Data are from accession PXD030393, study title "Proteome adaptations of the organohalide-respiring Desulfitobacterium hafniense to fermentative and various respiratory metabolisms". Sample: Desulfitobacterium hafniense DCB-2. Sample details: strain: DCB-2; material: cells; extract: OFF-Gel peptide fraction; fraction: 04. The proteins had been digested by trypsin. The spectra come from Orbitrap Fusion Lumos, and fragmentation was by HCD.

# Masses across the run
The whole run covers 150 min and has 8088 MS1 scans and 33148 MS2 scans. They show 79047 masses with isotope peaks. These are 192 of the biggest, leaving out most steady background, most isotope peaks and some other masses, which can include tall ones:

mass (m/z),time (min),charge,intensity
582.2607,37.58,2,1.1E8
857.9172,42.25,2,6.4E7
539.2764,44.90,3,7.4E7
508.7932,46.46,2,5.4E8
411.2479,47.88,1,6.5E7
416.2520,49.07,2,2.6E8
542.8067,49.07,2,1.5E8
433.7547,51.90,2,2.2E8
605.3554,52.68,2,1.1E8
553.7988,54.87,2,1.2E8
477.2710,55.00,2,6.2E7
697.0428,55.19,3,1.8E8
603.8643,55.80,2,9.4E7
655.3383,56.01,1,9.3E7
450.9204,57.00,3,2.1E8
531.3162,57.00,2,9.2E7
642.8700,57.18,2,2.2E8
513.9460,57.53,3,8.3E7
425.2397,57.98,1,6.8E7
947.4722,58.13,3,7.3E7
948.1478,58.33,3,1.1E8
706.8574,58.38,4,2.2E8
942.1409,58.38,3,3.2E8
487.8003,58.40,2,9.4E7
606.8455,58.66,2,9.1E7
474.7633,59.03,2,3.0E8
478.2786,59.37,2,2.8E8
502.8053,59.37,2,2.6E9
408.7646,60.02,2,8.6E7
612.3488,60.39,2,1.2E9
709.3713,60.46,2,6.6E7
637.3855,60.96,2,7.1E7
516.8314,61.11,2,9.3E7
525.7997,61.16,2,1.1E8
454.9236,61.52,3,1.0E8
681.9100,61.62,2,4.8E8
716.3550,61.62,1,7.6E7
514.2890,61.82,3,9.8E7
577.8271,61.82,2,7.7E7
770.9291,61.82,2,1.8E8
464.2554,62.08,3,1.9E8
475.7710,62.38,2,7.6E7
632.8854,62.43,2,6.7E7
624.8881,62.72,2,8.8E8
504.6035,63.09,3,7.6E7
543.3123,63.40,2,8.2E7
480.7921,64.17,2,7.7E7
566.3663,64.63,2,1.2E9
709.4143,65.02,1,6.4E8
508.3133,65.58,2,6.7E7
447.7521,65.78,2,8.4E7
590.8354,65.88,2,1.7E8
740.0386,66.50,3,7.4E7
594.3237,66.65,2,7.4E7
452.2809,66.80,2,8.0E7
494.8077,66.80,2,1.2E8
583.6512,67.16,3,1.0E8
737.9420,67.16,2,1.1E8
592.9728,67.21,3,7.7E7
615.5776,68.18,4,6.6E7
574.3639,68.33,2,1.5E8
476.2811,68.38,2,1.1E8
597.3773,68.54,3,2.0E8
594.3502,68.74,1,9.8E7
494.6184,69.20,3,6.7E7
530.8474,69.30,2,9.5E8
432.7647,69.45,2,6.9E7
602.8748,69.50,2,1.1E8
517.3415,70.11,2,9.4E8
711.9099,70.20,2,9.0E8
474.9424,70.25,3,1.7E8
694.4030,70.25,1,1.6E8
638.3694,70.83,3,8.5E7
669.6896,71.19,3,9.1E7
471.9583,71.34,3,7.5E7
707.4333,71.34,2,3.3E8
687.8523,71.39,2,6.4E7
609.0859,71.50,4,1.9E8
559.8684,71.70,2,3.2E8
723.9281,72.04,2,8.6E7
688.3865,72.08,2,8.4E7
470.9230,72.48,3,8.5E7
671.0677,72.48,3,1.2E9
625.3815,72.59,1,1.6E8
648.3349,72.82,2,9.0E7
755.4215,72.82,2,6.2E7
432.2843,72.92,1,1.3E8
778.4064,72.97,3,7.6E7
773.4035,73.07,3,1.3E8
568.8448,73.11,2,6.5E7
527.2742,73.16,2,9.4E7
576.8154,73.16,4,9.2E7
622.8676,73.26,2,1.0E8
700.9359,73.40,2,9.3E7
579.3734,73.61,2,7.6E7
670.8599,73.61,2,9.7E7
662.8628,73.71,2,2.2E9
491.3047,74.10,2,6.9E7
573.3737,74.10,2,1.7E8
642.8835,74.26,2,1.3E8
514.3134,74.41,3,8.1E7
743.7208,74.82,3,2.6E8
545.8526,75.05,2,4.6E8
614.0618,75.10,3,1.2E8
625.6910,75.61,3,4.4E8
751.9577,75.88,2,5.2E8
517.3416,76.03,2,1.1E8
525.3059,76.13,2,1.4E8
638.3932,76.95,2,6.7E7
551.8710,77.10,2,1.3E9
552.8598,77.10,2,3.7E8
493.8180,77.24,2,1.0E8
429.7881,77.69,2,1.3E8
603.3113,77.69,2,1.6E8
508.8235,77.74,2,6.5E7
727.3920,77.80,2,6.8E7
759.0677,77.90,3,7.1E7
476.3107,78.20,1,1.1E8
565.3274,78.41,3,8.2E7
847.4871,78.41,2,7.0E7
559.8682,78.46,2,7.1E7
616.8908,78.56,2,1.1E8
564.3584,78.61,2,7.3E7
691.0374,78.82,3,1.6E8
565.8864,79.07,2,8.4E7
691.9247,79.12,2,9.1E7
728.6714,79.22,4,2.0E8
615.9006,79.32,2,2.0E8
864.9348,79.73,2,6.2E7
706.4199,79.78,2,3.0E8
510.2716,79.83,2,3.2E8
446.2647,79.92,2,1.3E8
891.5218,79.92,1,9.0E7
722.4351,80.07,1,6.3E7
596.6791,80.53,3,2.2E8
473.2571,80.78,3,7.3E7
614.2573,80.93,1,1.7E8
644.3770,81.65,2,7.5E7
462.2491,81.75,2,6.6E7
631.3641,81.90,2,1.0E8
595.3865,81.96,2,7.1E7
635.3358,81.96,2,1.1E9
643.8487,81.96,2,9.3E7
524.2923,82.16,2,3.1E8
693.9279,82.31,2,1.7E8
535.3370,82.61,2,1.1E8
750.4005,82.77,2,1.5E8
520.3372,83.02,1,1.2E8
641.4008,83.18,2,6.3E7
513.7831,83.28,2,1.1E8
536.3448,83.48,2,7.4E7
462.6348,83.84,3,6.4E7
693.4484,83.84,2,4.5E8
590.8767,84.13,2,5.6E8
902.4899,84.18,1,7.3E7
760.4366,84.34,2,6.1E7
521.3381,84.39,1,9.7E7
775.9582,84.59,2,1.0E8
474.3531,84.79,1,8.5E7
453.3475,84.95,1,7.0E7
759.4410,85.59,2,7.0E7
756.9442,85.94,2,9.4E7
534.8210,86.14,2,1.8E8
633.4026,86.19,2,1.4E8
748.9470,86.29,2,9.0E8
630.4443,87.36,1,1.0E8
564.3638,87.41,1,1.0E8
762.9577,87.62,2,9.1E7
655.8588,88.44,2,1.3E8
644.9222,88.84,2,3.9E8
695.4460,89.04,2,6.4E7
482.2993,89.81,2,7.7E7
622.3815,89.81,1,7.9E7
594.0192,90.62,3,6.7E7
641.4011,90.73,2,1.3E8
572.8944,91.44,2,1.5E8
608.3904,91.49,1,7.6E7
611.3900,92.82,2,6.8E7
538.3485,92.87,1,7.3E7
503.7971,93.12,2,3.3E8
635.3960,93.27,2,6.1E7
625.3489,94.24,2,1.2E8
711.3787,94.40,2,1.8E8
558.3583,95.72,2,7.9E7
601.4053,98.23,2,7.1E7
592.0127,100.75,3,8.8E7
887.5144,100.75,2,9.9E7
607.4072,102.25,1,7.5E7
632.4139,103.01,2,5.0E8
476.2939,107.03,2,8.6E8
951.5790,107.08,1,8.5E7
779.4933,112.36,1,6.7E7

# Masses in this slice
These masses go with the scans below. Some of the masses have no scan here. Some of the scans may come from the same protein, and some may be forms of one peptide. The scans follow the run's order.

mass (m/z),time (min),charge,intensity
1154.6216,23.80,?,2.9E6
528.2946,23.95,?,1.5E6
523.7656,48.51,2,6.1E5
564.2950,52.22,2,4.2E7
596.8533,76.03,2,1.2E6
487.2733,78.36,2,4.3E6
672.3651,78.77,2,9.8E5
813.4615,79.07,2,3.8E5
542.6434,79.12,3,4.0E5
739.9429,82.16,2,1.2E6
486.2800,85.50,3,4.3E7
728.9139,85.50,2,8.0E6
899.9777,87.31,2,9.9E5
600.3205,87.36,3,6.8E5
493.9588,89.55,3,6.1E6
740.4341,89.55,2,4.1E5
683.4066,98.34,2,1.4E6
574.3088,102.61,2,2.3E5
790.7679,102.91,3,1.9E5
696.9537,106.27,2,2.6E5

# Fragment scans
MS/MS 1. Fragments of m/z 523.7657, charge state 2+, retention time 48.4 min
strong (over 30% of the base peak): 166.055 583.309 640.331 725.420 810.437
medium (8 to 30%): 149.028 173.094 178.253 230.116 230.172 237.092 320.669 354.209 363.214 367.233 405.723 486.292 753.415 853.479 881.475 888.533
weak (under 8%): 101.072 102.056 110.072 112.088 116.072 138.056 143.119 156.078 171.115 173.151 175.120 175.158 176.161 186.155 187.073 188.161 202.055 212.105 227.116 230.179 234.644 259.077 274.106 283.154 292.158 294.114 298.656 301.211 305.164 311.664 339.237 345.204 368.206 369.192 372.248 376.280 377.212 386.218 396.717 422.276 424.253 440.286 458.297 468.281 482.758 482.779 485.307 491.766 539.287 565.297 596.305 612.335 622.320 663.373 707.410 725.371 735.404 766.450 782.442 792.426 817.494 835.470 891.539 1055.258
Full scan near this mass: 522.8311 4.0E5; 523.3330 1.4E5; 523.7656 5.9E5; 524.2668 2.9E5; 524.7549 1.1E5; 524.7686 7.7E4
First choice: [+229.1629]-HTDGLGAM[+15.9949] - 0.99
Source protein: Arylsulfotransferase (Dhaf_0171, B8FZF6)
Ion assignments: 102.056 [y1-CH4SO]; 110.072 [immonium H]; 143.119 [int. GL-CO]; 166.055 [y1]; 171.115 [int. GL]; 173.094 [y2-CH4SO]; 230.116 [y3-CH4SO]; 230.172 [intact tag]; 237.092 [y2]; 274.106 [int. TDG]; 294.114 [y3]; 311.664 [b4-H2O++]; 320.669 [b4++]; 339.237 [a1]; 367.233 [b1]; 368.206 [b5-H2O++]; 377.212 [b5++]; 396.717 [b6-H2O++]; 405.723 [b6++]; 440.286 [a2]; 468.281 [b2]; 491.766 [p-CH4SO++]; 565.297 [b3-H2O]; 583.309 [b3]; 612.335 [a4]; 622.320 [b4-H2O]; 640.331 [b4]; 725.420 [a5]; 735.404 [b5-H2O]; 753.415 [b5]; 782.442 [a6]; 792.426 [b6-H2O]; 810.437 [b6]; 853.479 [a7]; 881.475 [b7]

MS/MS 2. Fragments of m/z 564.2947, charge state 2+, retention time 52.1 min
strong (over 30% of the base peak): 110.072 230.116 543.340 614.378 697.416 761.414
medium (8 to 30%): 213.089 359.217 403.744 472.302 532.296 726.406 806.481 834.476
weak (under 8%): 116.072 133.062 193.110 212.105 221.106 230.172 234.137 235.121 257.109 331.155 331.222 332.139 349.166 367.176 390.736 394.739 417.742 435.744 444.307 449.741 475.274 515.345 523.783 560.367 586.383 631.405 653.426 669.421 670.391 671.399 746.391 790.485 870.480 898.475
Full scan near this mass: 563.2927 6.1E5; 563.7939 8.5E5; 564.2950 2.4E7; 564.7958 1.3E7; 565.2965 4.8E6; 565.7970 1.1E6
First choice: [+229.1629]-ELAAM[+15.9949]HPN - 0.99
Source protein: Probable transaldolase (tal, B8FZ81)
Ion assignments: 110.072 [immonium H]; 133.062 [y1]; 212.105 [y2-H2O]; 213.089 [y2-NH3]; 230.116 [y2]; 230.172 [intact tag]; 235.121 [int. HP]; 331.222 [a1]; 349.166 [y3-H2O]; 359.217 [b1]; 367.176 [y3]; 444.307 [a2]; 449.741 [b6++]; 472.302 [b2]; 515.345 [a3]; 532.296 [p-CH4SO++]; 543.340 [b3]; 586.383 [a4]; 614.378 [b4]; 697.416 [b5-CH4SO]; 761.414 [b5]; 834.476 [b6-CH4SO]; 870.480 [a6]; 898.475 [b6]

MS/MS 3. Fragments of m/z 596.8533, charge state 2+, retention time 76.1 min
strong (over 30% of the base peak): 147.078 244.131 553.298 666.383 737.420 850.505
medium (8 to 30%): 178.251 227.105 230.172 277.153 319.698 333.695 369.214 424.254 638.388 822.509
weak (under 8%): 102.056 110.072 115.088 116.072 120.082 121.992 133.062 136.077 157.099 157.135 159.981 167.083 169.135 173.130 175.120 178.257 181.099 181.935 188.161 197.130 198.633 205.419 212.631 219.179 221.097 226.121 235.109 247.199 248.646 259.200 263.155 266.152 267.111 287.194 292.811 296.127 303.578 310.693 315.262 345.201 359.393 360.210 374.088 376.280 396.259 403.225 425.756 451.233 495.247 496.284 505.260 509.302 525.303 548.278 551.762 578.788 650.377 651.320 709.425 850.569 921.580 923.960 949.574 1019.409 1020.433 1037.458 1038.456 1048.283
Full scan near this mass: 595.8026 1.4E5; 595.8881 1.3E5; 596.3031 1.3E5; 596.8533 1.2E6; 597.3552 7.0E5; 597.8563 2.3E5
First choice: [+229.1629]-GHEIALVPQ - 0.99
Source protein: Nickel import system ATP-binding protein NikD (Dhaf_1274, B8G213)
Ion assignments: 102.056 [immonium E]; 110.072 [immonium H]; 147.078 [y1]; 169.135 [int. VP-CO]; 197.130 [int. VP]; 226.121 [y2-H2O]; 227.105 [y2-NH3]; 230.172 [intact tag]; 244.131 [y2]; 259.200 [a1]; 267.111 [int. HE]; 287.194 [b1]; 333.695 [b4++]; 360.210 [b5-H2O++]; 369.214 [b5++]; 396.259 [a2]; 424.254 [b2]; 425.756 [b6++]; 451.233 [int. HEIA]; 525.303 [a3]; 553.298 [b3]; 638.388 [a4]; 666.383 [b4]; 709.425 [a5]; 737.420 [b5]; 822.509 [a6]; 850.505 [b6]; 921.580 [a7]; 949.574 [b7]

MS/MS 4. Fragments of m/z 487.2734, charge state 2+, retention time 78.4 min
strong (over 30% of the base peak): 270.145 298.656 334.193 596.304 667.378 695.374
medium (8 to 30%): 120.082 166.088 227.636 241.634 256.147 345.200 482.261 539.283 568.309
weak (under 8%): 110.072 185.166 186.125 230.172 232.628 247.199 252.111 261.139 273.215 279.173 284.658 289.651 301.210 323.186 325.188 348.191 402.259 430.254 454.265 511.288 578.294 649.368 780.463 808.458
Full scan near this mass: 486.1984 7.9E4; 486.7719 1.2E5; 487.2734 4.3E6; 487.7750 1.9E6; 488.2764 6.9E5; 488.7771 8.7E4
First choice: [+229.1629]-DHGGVIF - 0.99
Source protein: Aspartate--tRNA(Asp/Asn) ligase (aspS, B8FQR6)
Ion assignments: 110.072 [immonium H]; 120.082 [immonium F]; 166.088 [y1]; 230.172 [intact tag]; 252.111 [int. HGG]; 279.173 [y2]; 289.651 [b4-H2O++]; 298.656 [b4++]; 345.200 [b1]; 348.191 [b5++]; 454.265 [a2]; 482.261 [b2]; 511.288 [a3]; 539.283 [b3]; 568.309 [a4]; 578.294 [b4-H2O]; 596.304 [b4]; 667.378 [a5]; 695.374 [b5]; 780.463 [a6]; 808.458 [b6]

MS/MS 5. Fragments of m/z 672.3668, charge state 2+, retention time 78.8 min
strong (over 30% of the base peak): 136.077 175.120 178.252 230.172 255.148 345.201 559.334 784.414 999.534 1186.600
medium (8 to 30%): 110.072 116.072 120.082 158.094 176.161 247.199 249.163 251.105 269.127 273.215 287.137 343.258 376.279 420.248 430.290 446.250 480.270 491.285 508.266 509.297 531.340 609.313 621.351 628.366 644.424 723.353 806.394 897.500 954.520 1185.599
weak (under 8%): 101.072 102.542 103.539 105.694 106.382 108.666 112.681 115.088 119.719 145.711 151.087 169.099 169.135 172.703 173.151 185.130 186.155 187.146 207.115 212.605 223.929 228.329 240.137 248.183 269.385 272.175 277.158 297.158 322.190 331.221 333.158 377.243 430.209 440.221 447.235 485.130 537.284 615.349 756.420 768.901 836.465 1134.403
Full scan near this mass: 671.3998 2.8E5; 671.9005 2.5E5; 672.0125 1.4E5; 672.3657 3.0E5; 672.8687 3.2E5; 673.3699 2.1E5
First choice: [+229.1629]-DYIYLGSQR - 0.99
Source protein: Transcriptional regulator, Crp/Fnr family (Dhaf_0687, B8FVW5)
Ion assignments: 101.072 [immonium Q]; 136.077 [immonium Y]; 158.094 [y1-NH3]; 175.120 [y1]; 230.172 [intact tag]; 345.201 [b1]; 430.209 [y4-NH3]; 440.221 [int. YIY]; 447.235 [y4]; 480.270 [a2]; 508.266 [b2]; 621.351 [b3]; 756.420 [a4]; 784.414 [b4]; 836.465 [y7]; 897.500 [b5]; 954.520 [b6]; 999.534 [y8]

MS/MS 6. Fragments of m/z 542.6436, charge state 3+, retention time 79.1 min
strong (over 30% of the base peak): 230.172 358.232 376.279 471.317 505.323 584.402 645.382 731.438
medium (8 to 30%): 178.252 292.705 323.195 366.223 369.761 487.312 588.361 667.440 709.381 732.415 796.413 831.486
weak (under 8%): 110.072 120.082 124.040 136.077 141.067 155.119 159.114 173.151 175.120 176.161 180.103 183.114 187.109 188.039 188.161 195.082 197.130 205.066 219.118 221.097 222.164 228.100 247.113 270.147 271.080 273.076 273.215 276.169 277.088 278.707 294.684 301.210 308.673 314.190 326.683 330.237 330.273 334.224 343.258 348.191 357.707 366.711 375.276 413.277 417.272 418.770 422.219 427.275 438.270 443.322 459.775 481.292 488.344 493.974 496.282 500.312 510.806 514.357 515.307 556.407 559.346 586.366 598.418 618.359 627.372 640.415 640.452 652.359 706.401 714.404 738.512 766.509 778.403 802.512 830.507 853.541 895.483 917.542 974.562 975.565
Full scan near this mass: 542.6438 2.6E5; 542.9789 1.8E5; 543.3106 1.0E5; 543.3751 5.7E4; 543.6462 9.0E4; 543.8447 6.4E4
First choice: [+229.1629]-QLLM[+15.9949]VSGM[+15.9949]EK[+229.1629] - 0.99
Source protein: Aspartate--tRNA(Asp/Asn) ligase (aspS, B8FQR6)
Ion assignments: 159.114 [int. VS-CO]; 187.109 [int. VS]; 205.066 [int. GM[+15.9949]]; 219.118 [int. M[+15.9949]V-CO]; 230.172 [intact tag]; 247.113 [int. M[+15.9949]V]; 277.088 [int. M[+15.9949]E]; 294.684 [y3-CH4SO++]; 326.683 [y3++]; 330.237 [a1]; 358.232 [b1]; 376.279 [y1]; 443.322 [a2]; 471.317 [b2]; 487.312 [y2-H2O]; 505.323 [y2]; 556.407 [a3]; 584.402 [b3]; 588.361 [y3-CH4SO]; 645.382 [y4-CH4SO]; 652.359 [y3]; 667.440 [b4-CH4SO]; 709.381 [y4]; 731.438 [b4]; 732.415 [y5-CH4SO]; 766.509 [b5-CH4SO]; 778.403 [y5-H2O]; 796.413 [y5]; 802.512 [a5]; 830.507 [b5]; 831.486 [y6-CH4SO]; 853.541 [b6-CH4SO]; 895.483 [y6]; 917.542 [b6]; 974.562 [b7]

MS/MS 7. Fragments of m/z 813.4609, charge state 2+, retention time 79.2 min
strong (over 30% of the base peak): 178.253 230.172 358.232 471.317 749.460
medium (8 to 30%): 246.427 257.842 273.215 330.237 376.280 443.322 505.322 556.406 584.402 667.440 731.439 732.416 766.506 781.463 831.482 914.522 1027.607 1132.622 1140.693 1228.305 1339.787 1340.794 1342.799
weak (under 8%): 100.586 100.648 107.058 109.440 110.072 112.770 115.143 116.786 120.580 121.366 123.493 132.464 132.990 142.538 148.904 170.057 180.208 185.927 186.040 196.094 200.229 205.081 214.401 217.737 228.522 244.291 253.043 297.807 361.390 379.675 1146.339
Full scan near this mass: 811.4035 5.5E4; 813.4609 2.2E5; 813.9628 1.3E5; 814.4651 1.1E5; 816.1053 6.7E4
The same neutral mass as scan 6, at another charge and at about the same time. The peaks in common include that scan's b1, b2, b3, b4, y1 and y2.
First choice: [+229.1629]-QLLM[+15.9949]VSGM[+15.9949]EK[+229.1629] - 0.99
Source protein: Aspartate--tRNA(Asp/Asn) ligase (aspS, B8FQR6)
Ion assignments: 230.172 [intact tag]; 330.237 [a1]; 358.232 [b1]; 376.280 [y1]; 443.322 [a2]; 471.317 [b2]; 505.322 [y2]; 556.406 [a3]; 584.402 [b3]; 667.440 [b4-CH4SO]; 731.439 [b4]; 732.416 [y5-CH4SO]; 766.506 [b5-CH4SO]; 781.463 [p-CH4SO++]; 831.482 [y6-CH4SO]

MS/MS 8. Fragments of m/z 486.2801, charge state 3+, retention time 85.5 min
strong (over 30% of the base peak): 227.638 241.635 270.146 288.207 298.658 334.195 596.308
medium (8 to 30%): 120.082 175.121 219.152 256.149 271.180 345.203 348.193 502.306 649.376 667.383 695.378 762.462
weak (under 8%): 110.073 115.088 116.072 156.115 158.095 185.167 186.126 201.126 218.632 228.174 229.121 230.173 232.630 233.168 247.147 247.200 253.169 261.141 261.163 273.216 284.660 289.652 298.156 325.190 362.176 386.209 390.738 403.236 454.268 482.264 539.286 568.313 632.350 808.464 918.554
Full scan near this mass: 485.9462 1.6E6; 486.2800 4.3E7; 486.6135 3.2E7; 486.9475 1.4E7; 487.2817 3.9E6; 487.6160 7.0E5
Against scan 4, this peptide measures about 483.29 Da heavier. The peaks in common include scan 4's b1, b2, b3, b4, b4++, b5, b5++ and b6. Moved by the same mass: that scan's y1 to 649.376 (y5 here), y2 to 762.462 (y6 here).
First choice: [+229.1629]-DHGGVIFVDLR - 0.99
Source protein: Aspartate--tRNA(Asp/Asn) ligase (aspS, B8FQR6)
Ion assignments: 110.073 [immonium H]; 120.082 [immonium F]; 158.095 [y1-NH3]; 175.121 [y1]; 201.126 [int. DL-CO]; 219.152 [int. FV-CO]; 229.121 [int. DL]; 230.173 [intact tag]; 232.630 [b2-H2O++]; 233.168 [int. IF-CO]; 241.635 [b2++]; 247.147 [int. FV]; 261.141 [b3-H2O++]; 261.163 [int. IF]; 270.146 [b3++]; 271.180 [y2-NH3]; 288.207 [y2]; 289.652 [b4-H2O++]; 298.658 [b4++]; 325.190 [y5++]; 345.203 [b1]; 348.193 [b5++]; 362.176 [int. FVD]; 386.209 [y3-NH3]; 403.236 [y3]; 454.268 [a2]; 482.264 [b2]; 502.306 [y4]; 539.286 [b3]; 568.313 [a4]; 596.308 [b4]; 632.350 [y5-NH3]; 649.376 [y5]; 667.383 [a5]; 695.378 [b5]; 762.462 [y6]; 808.464 [b6]; 918.554 [y8]

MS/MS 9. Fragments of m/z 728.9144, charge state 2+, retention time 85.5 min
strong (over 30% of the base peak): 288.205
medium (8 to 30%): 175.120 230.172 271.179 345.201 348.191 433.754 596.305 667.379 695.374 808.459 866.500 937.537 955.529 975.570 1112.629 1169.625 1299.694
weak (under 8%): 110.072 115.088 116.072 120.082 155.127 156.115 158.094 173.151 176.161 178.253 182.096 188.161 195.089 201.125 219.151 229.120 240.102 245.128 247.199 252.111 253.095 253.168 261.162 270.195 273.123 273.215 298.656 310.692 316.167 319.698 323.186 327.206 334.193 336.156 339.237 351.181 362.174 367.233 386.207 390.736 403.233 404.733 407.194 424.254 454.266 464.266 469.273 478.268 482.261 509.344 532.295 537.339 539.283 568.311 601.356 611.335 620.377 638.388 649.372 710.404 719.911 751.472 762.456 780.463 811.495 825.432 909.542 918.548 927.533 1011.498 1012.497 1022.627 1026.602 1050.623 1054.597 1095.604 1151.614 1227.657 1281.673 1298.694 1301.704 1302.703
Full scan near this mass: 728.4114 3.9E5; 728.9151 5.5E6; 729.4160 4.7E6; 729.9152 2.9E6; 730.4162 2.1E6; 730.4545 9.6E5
The same neutral mass as scan 8, at another charge and at about the same time. The peaks in common include scan 8's b5++, b6, y1, y2, y3, y5, y6 and y8.
First choice: [+229.1629]-DHGGVIFVDLR - 0.99
Source protein: Aspartate--tRNA(Asp/Asn) ligase (aspS, B8FQR6)
Ion assignments: 110.072 [immonium H]; 120.082 [immonium F]; 158.094 [y1-NH3]; 175.120 [y1]; 195.089 [int. HG]; 201.125 [int. DL-CO]; 229.120 [int. DL]; 230.172 [intact tag]; 252.111 [int. HGG]; 261.162 [int. IF]; 270.195 [y2-H2O]; 271.179 [y2-NH3]; 288.205 [y2]; 327.206 [int. GGVI]; 345.201 [b1]; 348.191 [b5++]; 351.181 [int. HGGV]; 362.174 [int. FVD]; 386.207 [y3-NH3]; 403.233 [y3]; 404.733 [b6++]; 454.266 [a2]; 478.268 [b7++]; 482.261 [b2]; 539.283 [b3]; 568.311 [a4]; 596.305 [b4]; 649.372 [y5]; 667.379 [a5]; 695.374 [b5]; 719.911 [p-H2O++]; 762.456 [y6]; 780.463 [a6]; 808.459 [b6]; 918.548 [y8]; 927.533 [a7]; 955.529 [b7]; 975.570 [y9]; 1026.602 [a8]; 1054.597 [b8]; 1095.604 [y10-NH3]; 1112.629 [y10]; 1151.614 [b9-H2O]; 1169.625 [b9]

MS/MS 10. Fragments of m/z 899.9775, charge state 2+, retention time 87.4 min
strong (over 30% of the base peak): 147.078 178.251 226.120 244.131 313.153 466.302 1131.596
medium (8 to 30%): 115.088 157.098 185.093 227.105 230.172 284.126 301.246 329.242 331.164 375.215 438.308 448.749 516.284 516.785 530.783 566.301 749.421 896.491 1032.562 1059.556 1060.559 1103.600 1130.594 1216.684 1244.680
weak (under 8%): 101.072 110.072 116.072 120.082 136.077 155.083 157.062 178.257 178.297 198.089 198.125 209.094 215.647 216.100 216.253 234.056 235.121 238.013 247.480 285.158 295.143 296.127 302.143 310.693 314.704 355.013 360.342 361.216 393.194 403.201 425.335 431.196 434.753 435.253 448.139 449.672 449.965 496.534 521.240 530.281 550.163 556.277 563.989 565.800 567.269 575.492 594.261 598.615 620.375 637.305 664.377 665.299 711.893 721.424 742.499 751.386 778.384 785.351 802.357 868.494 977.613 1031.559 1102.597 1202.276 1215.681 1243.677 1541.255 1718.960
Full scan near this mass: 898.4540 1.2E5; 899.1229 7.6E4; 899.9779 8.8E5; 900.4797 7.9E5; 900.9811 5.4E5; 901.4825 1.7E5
First choice: [+229.1629]-VHPGEFYALPQSPQ - 0.99
Source protein: Aspartate--tRNA(Asp/Asn) ligase (aspS, B8FQR6)
Ion assignments: 101.072 [immonium Q]; 110.072 [immonium H]; 120.082 [immonium F]; 136.077 [immonium Y]; 147.078 [y1]; 155.083 [int. PG]; 157.098 [int. SP-CO]; 185.093 [int. SP]; 198.089 [int. QS-H2O]; 216.100 [int. QS]; 226.120 [y2-H2O]; 227.105 [y2-NH3]; 230.172 [intact tag]; 235.121 [int. HP]; 244.131 [y2]; 284.126 [int. PGE]; 301.246 [a1]; 313.153 [y3-H2O]; 329.242 [b1]; 331.164 [y3]; 431.196 [int. PGEF]; 438.308 [a2]; 466.302 [b2]; 530.281 [b7++]; 556.277 [y5]; 565.800 [b8++]; 594.261 [int. PGEFY]; 620.375 [b4]; 665.299 [int. PGEFYA]; 721.424 [a5]; 749.421 [b5]; 868.494 [a6]; 896.491 [b6]; 1031.559 [a7]; 1059.556 [b7]; 1060.559 [b7 13C]; 1102.597 [a8]; 1130.594 [b8]; 1215.681 [a9]; 1216.684 [a9 13C]; 1243.677 [b9]

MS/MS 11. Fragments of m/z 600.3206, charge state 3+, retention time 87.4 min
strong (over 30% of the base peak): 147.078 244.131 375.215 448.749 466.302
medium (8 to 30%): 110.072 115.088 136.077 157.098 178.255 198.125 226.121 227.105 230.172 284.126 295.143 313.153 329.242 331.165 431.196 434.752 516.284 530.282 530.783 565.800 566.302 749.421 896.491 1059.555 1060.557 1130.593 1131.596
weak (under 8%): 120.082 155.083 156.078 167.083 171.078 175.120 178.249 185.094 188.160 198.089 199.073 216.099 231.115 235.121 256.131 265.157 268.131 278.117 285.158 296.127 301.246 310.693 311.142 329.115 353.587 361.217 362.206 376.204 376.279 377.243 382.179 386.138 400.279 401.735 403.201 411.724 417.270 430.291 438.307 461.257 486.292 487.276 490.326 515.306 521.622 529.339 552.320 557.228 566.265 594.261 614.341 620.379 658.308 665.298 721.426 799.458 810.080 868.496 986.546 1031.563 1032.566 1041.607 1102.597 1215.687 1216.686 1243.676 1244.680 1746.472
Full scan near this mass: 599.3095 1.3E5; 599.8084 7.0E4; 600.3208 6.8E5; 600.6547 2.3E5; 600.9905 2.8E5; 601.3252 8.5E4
The same neutral mass as scan 10, in a different charge state and at about the same time. Recurring here: scan 10's b7, b7++, b8, b8++, b9, y1, y2 and y3.
First choice: [+229.1629]-VHPGEFYALPQSPQ - 0.99
Source protein: Aspartate--tRNA(Asp/Asn) ligase (aspS, B8FQR6)
Ion assignments: 110.072 [immonium H]; 120.082 [immonium F]; 136.077 [immonium Y]; 147.078 [y1]; 155.083 [int. PG]; 157.098 [int. SP-CO]; 167.083 [int. SP-H2O]; 185.094 [int. SP]; 198.089 [int. QS-H2O]; 216.099 [int. QS]; 226.121 [y2-H2O]; 227.105 [y2-NH3]; 230.172 [intact tag]; 235.121 [int. HP]; 244.131 [y2]; 284.126 [int. PGE]; 301.246 [a1]; 310.693 [b4++]; 311.142 [int. FY]; 313.153 [y3-H2O]; 329.242 [b1]; 331.165 [y3]; 375.215 [b5++]; 382.179 [int. FYA]; 431.196 [int. PGEF]; 438.307 [a2]; 448.749 [b6++]; 466.302 [b2]; 530.282 [b7++]; 530.783 [b7++ 13C]; 565.800 [b8++]; 566.302 [b8++ 13C]; 594.261 [int. PGEFY]; 620.379 [b4]; 665.298 [int. PGEFYA]; 721.426 [a5]; 749.421 [b5]; 868.496 [a6]; 896.491 [b6]; 1031.563 [a7]; 1032.566 [a7 13C]; 1059.555 [b7]; 1060.557 [b7 13C]; 1102.597 [a8]; 1130.593 [b8]; 1131.596 [b8 13C]; 1215.687 [a9]; 1216.686 [a9 13C]; 1243.676 [b9]; 1244.680 [b9 13C]

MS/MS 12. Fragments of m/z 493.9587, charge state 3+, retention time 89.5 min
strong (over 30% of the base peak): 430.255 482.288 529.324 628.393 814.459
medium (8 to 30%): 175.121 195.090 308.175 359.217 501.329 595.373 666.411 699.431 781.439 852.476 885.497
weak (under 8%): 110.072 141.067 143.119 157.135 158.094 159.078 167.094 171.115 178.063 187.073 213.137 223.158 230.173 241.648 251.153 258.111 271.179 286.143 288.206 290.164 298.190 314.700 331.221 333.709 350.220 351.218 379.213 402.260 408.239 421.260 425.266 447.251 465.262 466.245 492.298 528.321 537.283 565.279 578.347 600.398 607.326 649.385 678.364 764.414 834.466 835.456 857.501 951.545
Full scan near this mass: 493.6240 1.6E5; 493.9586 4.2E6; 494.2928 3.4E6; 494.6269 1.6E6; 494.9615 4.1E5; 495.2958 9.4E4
First choice: [+229.1629]-EAVVADALGHLR - 0.99
Source protein: Aspartate--tRNA(Asp/Asn) ligase (aspS, B8FQR6)
Ion assignments: 110.072 [immonium H]; 143.119 [int. AV-CO]; 158.094 [y1-NH3]; 159.078 [int. AD-CO]; 167.094 [int. GH-CO]; 171.115 [int. AV]; 175.121 [y1]; 187.073 [int. AD]; 195.090 [int. GH]; 213.137 [y3++]; 223.158 [int. HL-CO]; 230.173 [intact tag]; 241.648 [y4++]; 251.153 [int. HL]; 258.111 [int. ADA]; 271.179 [y2-NH3]; 286.143 [int. VAD]; 288.206 [y2]; 298.190 [y5++]; 308.175 [int. LGH]; 331.221 [a1]; 333.709 [y6++]; 359.217 [b1]; 379.213 [int. ALGH]; 402.260 [a2]; 408.239 [y3-NH3]; 421.260 [int. LGHL]; 425.266 [y3]; 430.255 [b2]; 465.262 [y4-NH3]; 482.288 [y4]; 501.329 [a3]; 529.324 [b3]; 578.347 [y5-NH3]; 595.373 [y5]; 600.398 [a4]; 628.393 [b4]; 649.385 [y6-NH3]; 666.411 [y6]; 699.431 [b5]; 764.414 [y7-NH3]; 781.439 [y7]; 814.459 [b6]; 834.466 [y8-H2O]; 835.456 [y8-NH3]; 852.476 [y8]; 857.501 [a7]; 885.497 [b7]; 951.545 [y9]

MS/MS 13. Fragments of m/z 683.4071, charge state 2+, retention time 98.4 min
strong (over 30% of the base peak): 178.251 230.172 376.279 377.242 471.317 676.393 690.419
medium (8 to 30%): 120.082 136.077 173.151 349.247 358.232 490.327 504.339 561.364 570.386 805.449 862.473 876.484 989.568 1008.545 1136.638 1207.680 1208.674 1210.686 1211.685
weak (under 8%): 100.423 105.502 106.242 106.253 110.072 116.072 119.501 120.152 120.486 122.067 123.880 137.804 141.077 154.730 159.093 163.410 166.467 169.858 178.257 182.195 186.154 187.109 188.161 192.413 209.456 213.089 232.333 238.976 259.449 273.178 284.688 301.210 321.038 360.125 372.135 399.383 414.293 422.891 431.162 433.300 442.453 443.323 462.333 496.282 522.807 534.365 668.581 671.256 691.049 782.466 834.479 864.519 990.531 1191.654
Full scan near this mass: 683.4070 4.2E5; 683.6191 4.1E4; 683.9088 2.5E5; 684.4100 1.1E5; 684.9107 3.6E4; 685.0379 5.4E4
First choice: [+229.1629]-FLADWQK[+229.1629] - 0.99
Source protein: Probable transaldolase (tal, B8FZ81)
Ion assignments: 120.082 [immonium F]; 159.093 [immonium W]; 230.172 [intact tag]; 349.247 [a1]; 376.279 [y1]; 377.242 [b1]; 462.333 [a2]; 490.327 [b2]; 504.339 [y2]; 561.364 [b3]; 676.393 [b4]; 690.419 [y3]; 805.449 [y4]; 834.479 [a5]; 862.473 [b5]; 876.484 [y5]; 989.568 [y6]; 990.531 [b6]

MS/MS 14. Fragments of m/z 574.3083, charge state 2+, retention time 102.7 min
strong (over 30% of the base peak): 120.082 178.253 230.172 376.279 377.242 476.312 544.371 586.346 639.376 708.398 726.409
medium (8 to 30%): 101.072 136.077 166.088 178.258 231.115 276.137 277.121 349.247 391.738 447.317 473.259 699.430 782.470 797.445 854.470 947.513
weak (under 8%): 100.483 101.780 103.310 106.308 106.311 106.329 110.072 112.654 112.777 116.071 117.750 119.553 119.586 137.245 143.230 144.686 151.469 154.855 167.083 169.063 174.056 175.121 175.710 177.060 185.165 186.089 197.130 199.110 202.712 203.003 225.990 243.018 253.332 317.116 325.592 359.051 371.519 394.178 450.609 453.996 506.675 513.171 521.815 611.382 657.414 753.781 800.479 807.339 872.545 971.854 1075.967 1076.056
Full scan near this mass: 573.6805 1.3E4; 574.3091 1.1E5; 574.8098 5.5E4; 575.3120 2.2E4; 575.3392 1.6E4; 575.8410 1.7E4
First choice: [+229.1629]-FVYSAGQF - 0.99
Source protein: Transcriptional regulator, Crp/Fnr family (Dhaf_0687, B8FVW5)
Ion assignments: 101.072 [immonium Q]; 120.082 [immonium F]; 136.077 [immonium Y]; 166.088 [y1]; 230.172 [intact tag]; 276.137 [y2-H2O]; 277.121 [y2-NH3]; 349.247 [a1]; 377.242 [b1]; 476.312 [b2]; 611.382 [a3]; 639.376 [b3]; 708.398 [b4-H2O]; 726.409 [b4]; 797.445 [b5]; 854.470 [b6]

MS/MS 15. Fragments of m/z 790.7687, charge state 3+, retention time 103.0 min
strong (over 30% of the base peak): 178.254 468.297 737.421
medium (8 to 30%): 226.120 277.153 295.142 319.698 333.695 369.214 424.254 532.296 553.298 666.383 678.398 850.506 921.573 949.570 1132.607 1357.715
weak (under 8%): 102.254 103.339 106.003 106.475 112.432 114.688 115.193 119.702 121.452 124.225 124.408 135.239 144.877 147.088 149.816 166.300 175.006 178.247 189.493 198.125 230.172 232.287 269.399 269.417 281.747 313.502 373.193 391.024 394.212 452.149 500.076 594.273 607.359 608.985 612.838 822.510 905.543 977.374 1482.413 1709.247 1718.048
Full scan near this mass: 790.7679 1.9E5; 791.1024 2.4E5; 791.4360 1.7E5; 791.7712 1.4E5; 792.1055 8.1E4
Against scan 3, the neutral mass is about 1177.59 Da heavier. The peaks in common include scan 3's b2, b3, b4, b4++, b5, b5++, b6 and b7.
First choice: [+229.1629]-GHEIALVPQSVSYLDPLM[+15.9949]R - 0.90
Source protein: Nickel import system ATP-binding protein NikD (Dhaf_1274, B8G213)
Ion assignments: 230.172 [intact tag]; 277.153 [b3++]; 333.695 [b4++]; 369.214 [b5++]; 424.254 [b2]; 468.297 [y4-CH4SO]; 532.296 [y4]; 553.298 [b3]; 666.383 [b4]; 737.421 [b5]; 822.510 [a6]; 850.506 [b6]; 949.570 [b7]; 1132.607 [y10-CH4SO]; 1357.715 [y12-CH4SO]

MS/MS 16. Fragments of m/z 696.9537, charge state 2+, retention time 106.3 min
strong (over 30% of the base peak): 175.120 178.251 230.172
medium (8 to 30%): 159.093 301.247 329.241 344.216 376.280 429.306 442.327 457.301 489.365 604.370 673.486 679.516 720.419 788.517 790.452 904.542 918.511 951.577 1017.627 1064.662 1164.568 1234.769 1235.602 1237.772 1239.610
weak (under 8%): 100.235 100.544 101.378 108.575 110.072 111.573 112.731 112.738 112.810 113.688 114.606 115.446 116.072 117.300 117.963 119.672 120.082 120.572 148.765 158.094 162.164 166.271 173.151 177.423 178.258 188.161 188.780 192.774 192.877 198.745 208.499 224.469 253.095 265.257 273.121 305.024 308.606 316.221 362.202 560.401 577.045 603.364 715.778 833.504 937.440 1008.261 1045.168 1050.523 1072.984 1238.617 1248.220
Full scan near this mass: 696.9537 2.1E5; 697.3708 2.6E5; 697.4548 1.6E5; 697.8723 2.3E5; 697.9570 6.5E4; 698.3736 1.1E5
First choice: [+229.1629]-VLYDLAIK[+229.1629] - 0.99
Source protein: Single-stranded-DNA-specific exonuclease RecJ (Dhaf_3611, B8FQU1)
Ion assignments: 230.172 [intact tag]; 301.247 [a1]; 329.241 [b1]; 376.280 [y1]; 442.327 [b2]; 489.365 [y2]; 560.401 [y3]; 673.486 [y4]; 720.419 [b4]; 788.517 [y5]; 833.504 [b5]; 904.542 [b6]; 951.577 [y6]; 1017.627 [b7]; 1064.662 [y7]

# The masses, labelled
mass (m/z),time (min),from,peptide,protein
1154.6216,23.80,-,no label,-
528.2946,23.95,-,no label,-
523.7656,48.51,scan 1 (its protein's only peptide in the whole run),[+229.1629]-HTDGLGAM[+15.9949],Arylsulfotransferase (B8FZF6) (rests on one peptide)
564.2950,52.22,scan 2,[+229.1629]-ELAAM[+15.9949]HPN,tal
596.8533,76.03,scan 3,[+229.1629]-GHEIALVPQ,Nickel import system ATP-binding protein NikD (B8G213)
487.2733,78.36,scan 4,[+229.1629]-DHGGVIF,aspS
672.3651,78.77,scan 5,[+229.1629]-DYIYLGSQR,"Transcriptional regulator, Crp/Fnr family (B8FVW5)"
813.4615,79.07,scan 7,[+229.1629]-QLLM[+15.9949]VSGM[+15.9949]EK[+229.1629],aspS
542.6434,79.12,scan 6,[+229.1629]-QLLM[+15.9949]VSGM[+15.9949]EK[+229.1629],aspS
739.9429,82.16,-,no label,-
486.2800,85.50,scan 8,[+229.1629]-DHGGVIFVDLR,aspS
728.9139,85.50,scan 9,[+229.1629]-DHGGVIFVDLR,aspS
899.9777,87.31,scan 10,[+229.1629]-VHPGEFYALPQSPQ,aspS
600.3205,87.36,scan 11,[+229.1629]-VHPGEFYALPQSPQ,aspS
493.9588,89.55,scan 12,[+229.1629]-EAVVADALGHLR,aspS
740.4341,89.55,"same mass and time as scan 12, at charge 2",[+229.1629]-EAVVADALGHLR,aspS
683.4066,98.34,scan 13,[+229.1629]-FLADWQK[+229.1629],tal
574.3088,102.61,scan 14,[+229.1629]-FVYSAGQF,"Transcriptional regulator, Crp/Fnr family (B8FVW5)"
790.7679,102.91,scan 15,[+229.1629]-GHEIALVPQSVSYLDPLM[+15.9949]R,Nickel import system ATP-binding protein NikD (B8G213)
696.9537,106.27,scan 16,[+229.1629]-VLYDLAIK[+229.1629],Single-stranded-DNA-specific exonuclease RecJ (B8FQU1)

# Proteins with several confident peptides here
- Scans 2 and 13: 2 peptides of Probable transaldolase (tal, B8FZ81). These scans cover residues 72-79 and 205-211 of its 213 residues.
- Scans 3 and 15: 2 peptides of Nickel import system ATP-binding protein NikD (Dhaf_1274, B8G213). These scans cover residues 89-107 of its 303 residues.
- Scans 4, 6, 7, 8, 9, 10, 11 and 12: 5 peptides of Aspartate--tRNA(Asp/Asn) ligase (aspS, B8FQR6). These scans cover residues 33-43, 187-200, 204-213 and 399-410 of its 592 residues.
- Scans 5 and 14: 2 peptides of Transcriptional regulator, Crp/Fnr family (Dhaf_0687, B8FVW5). These scans cover residues 22-30 and 69-76 of its 228 residues.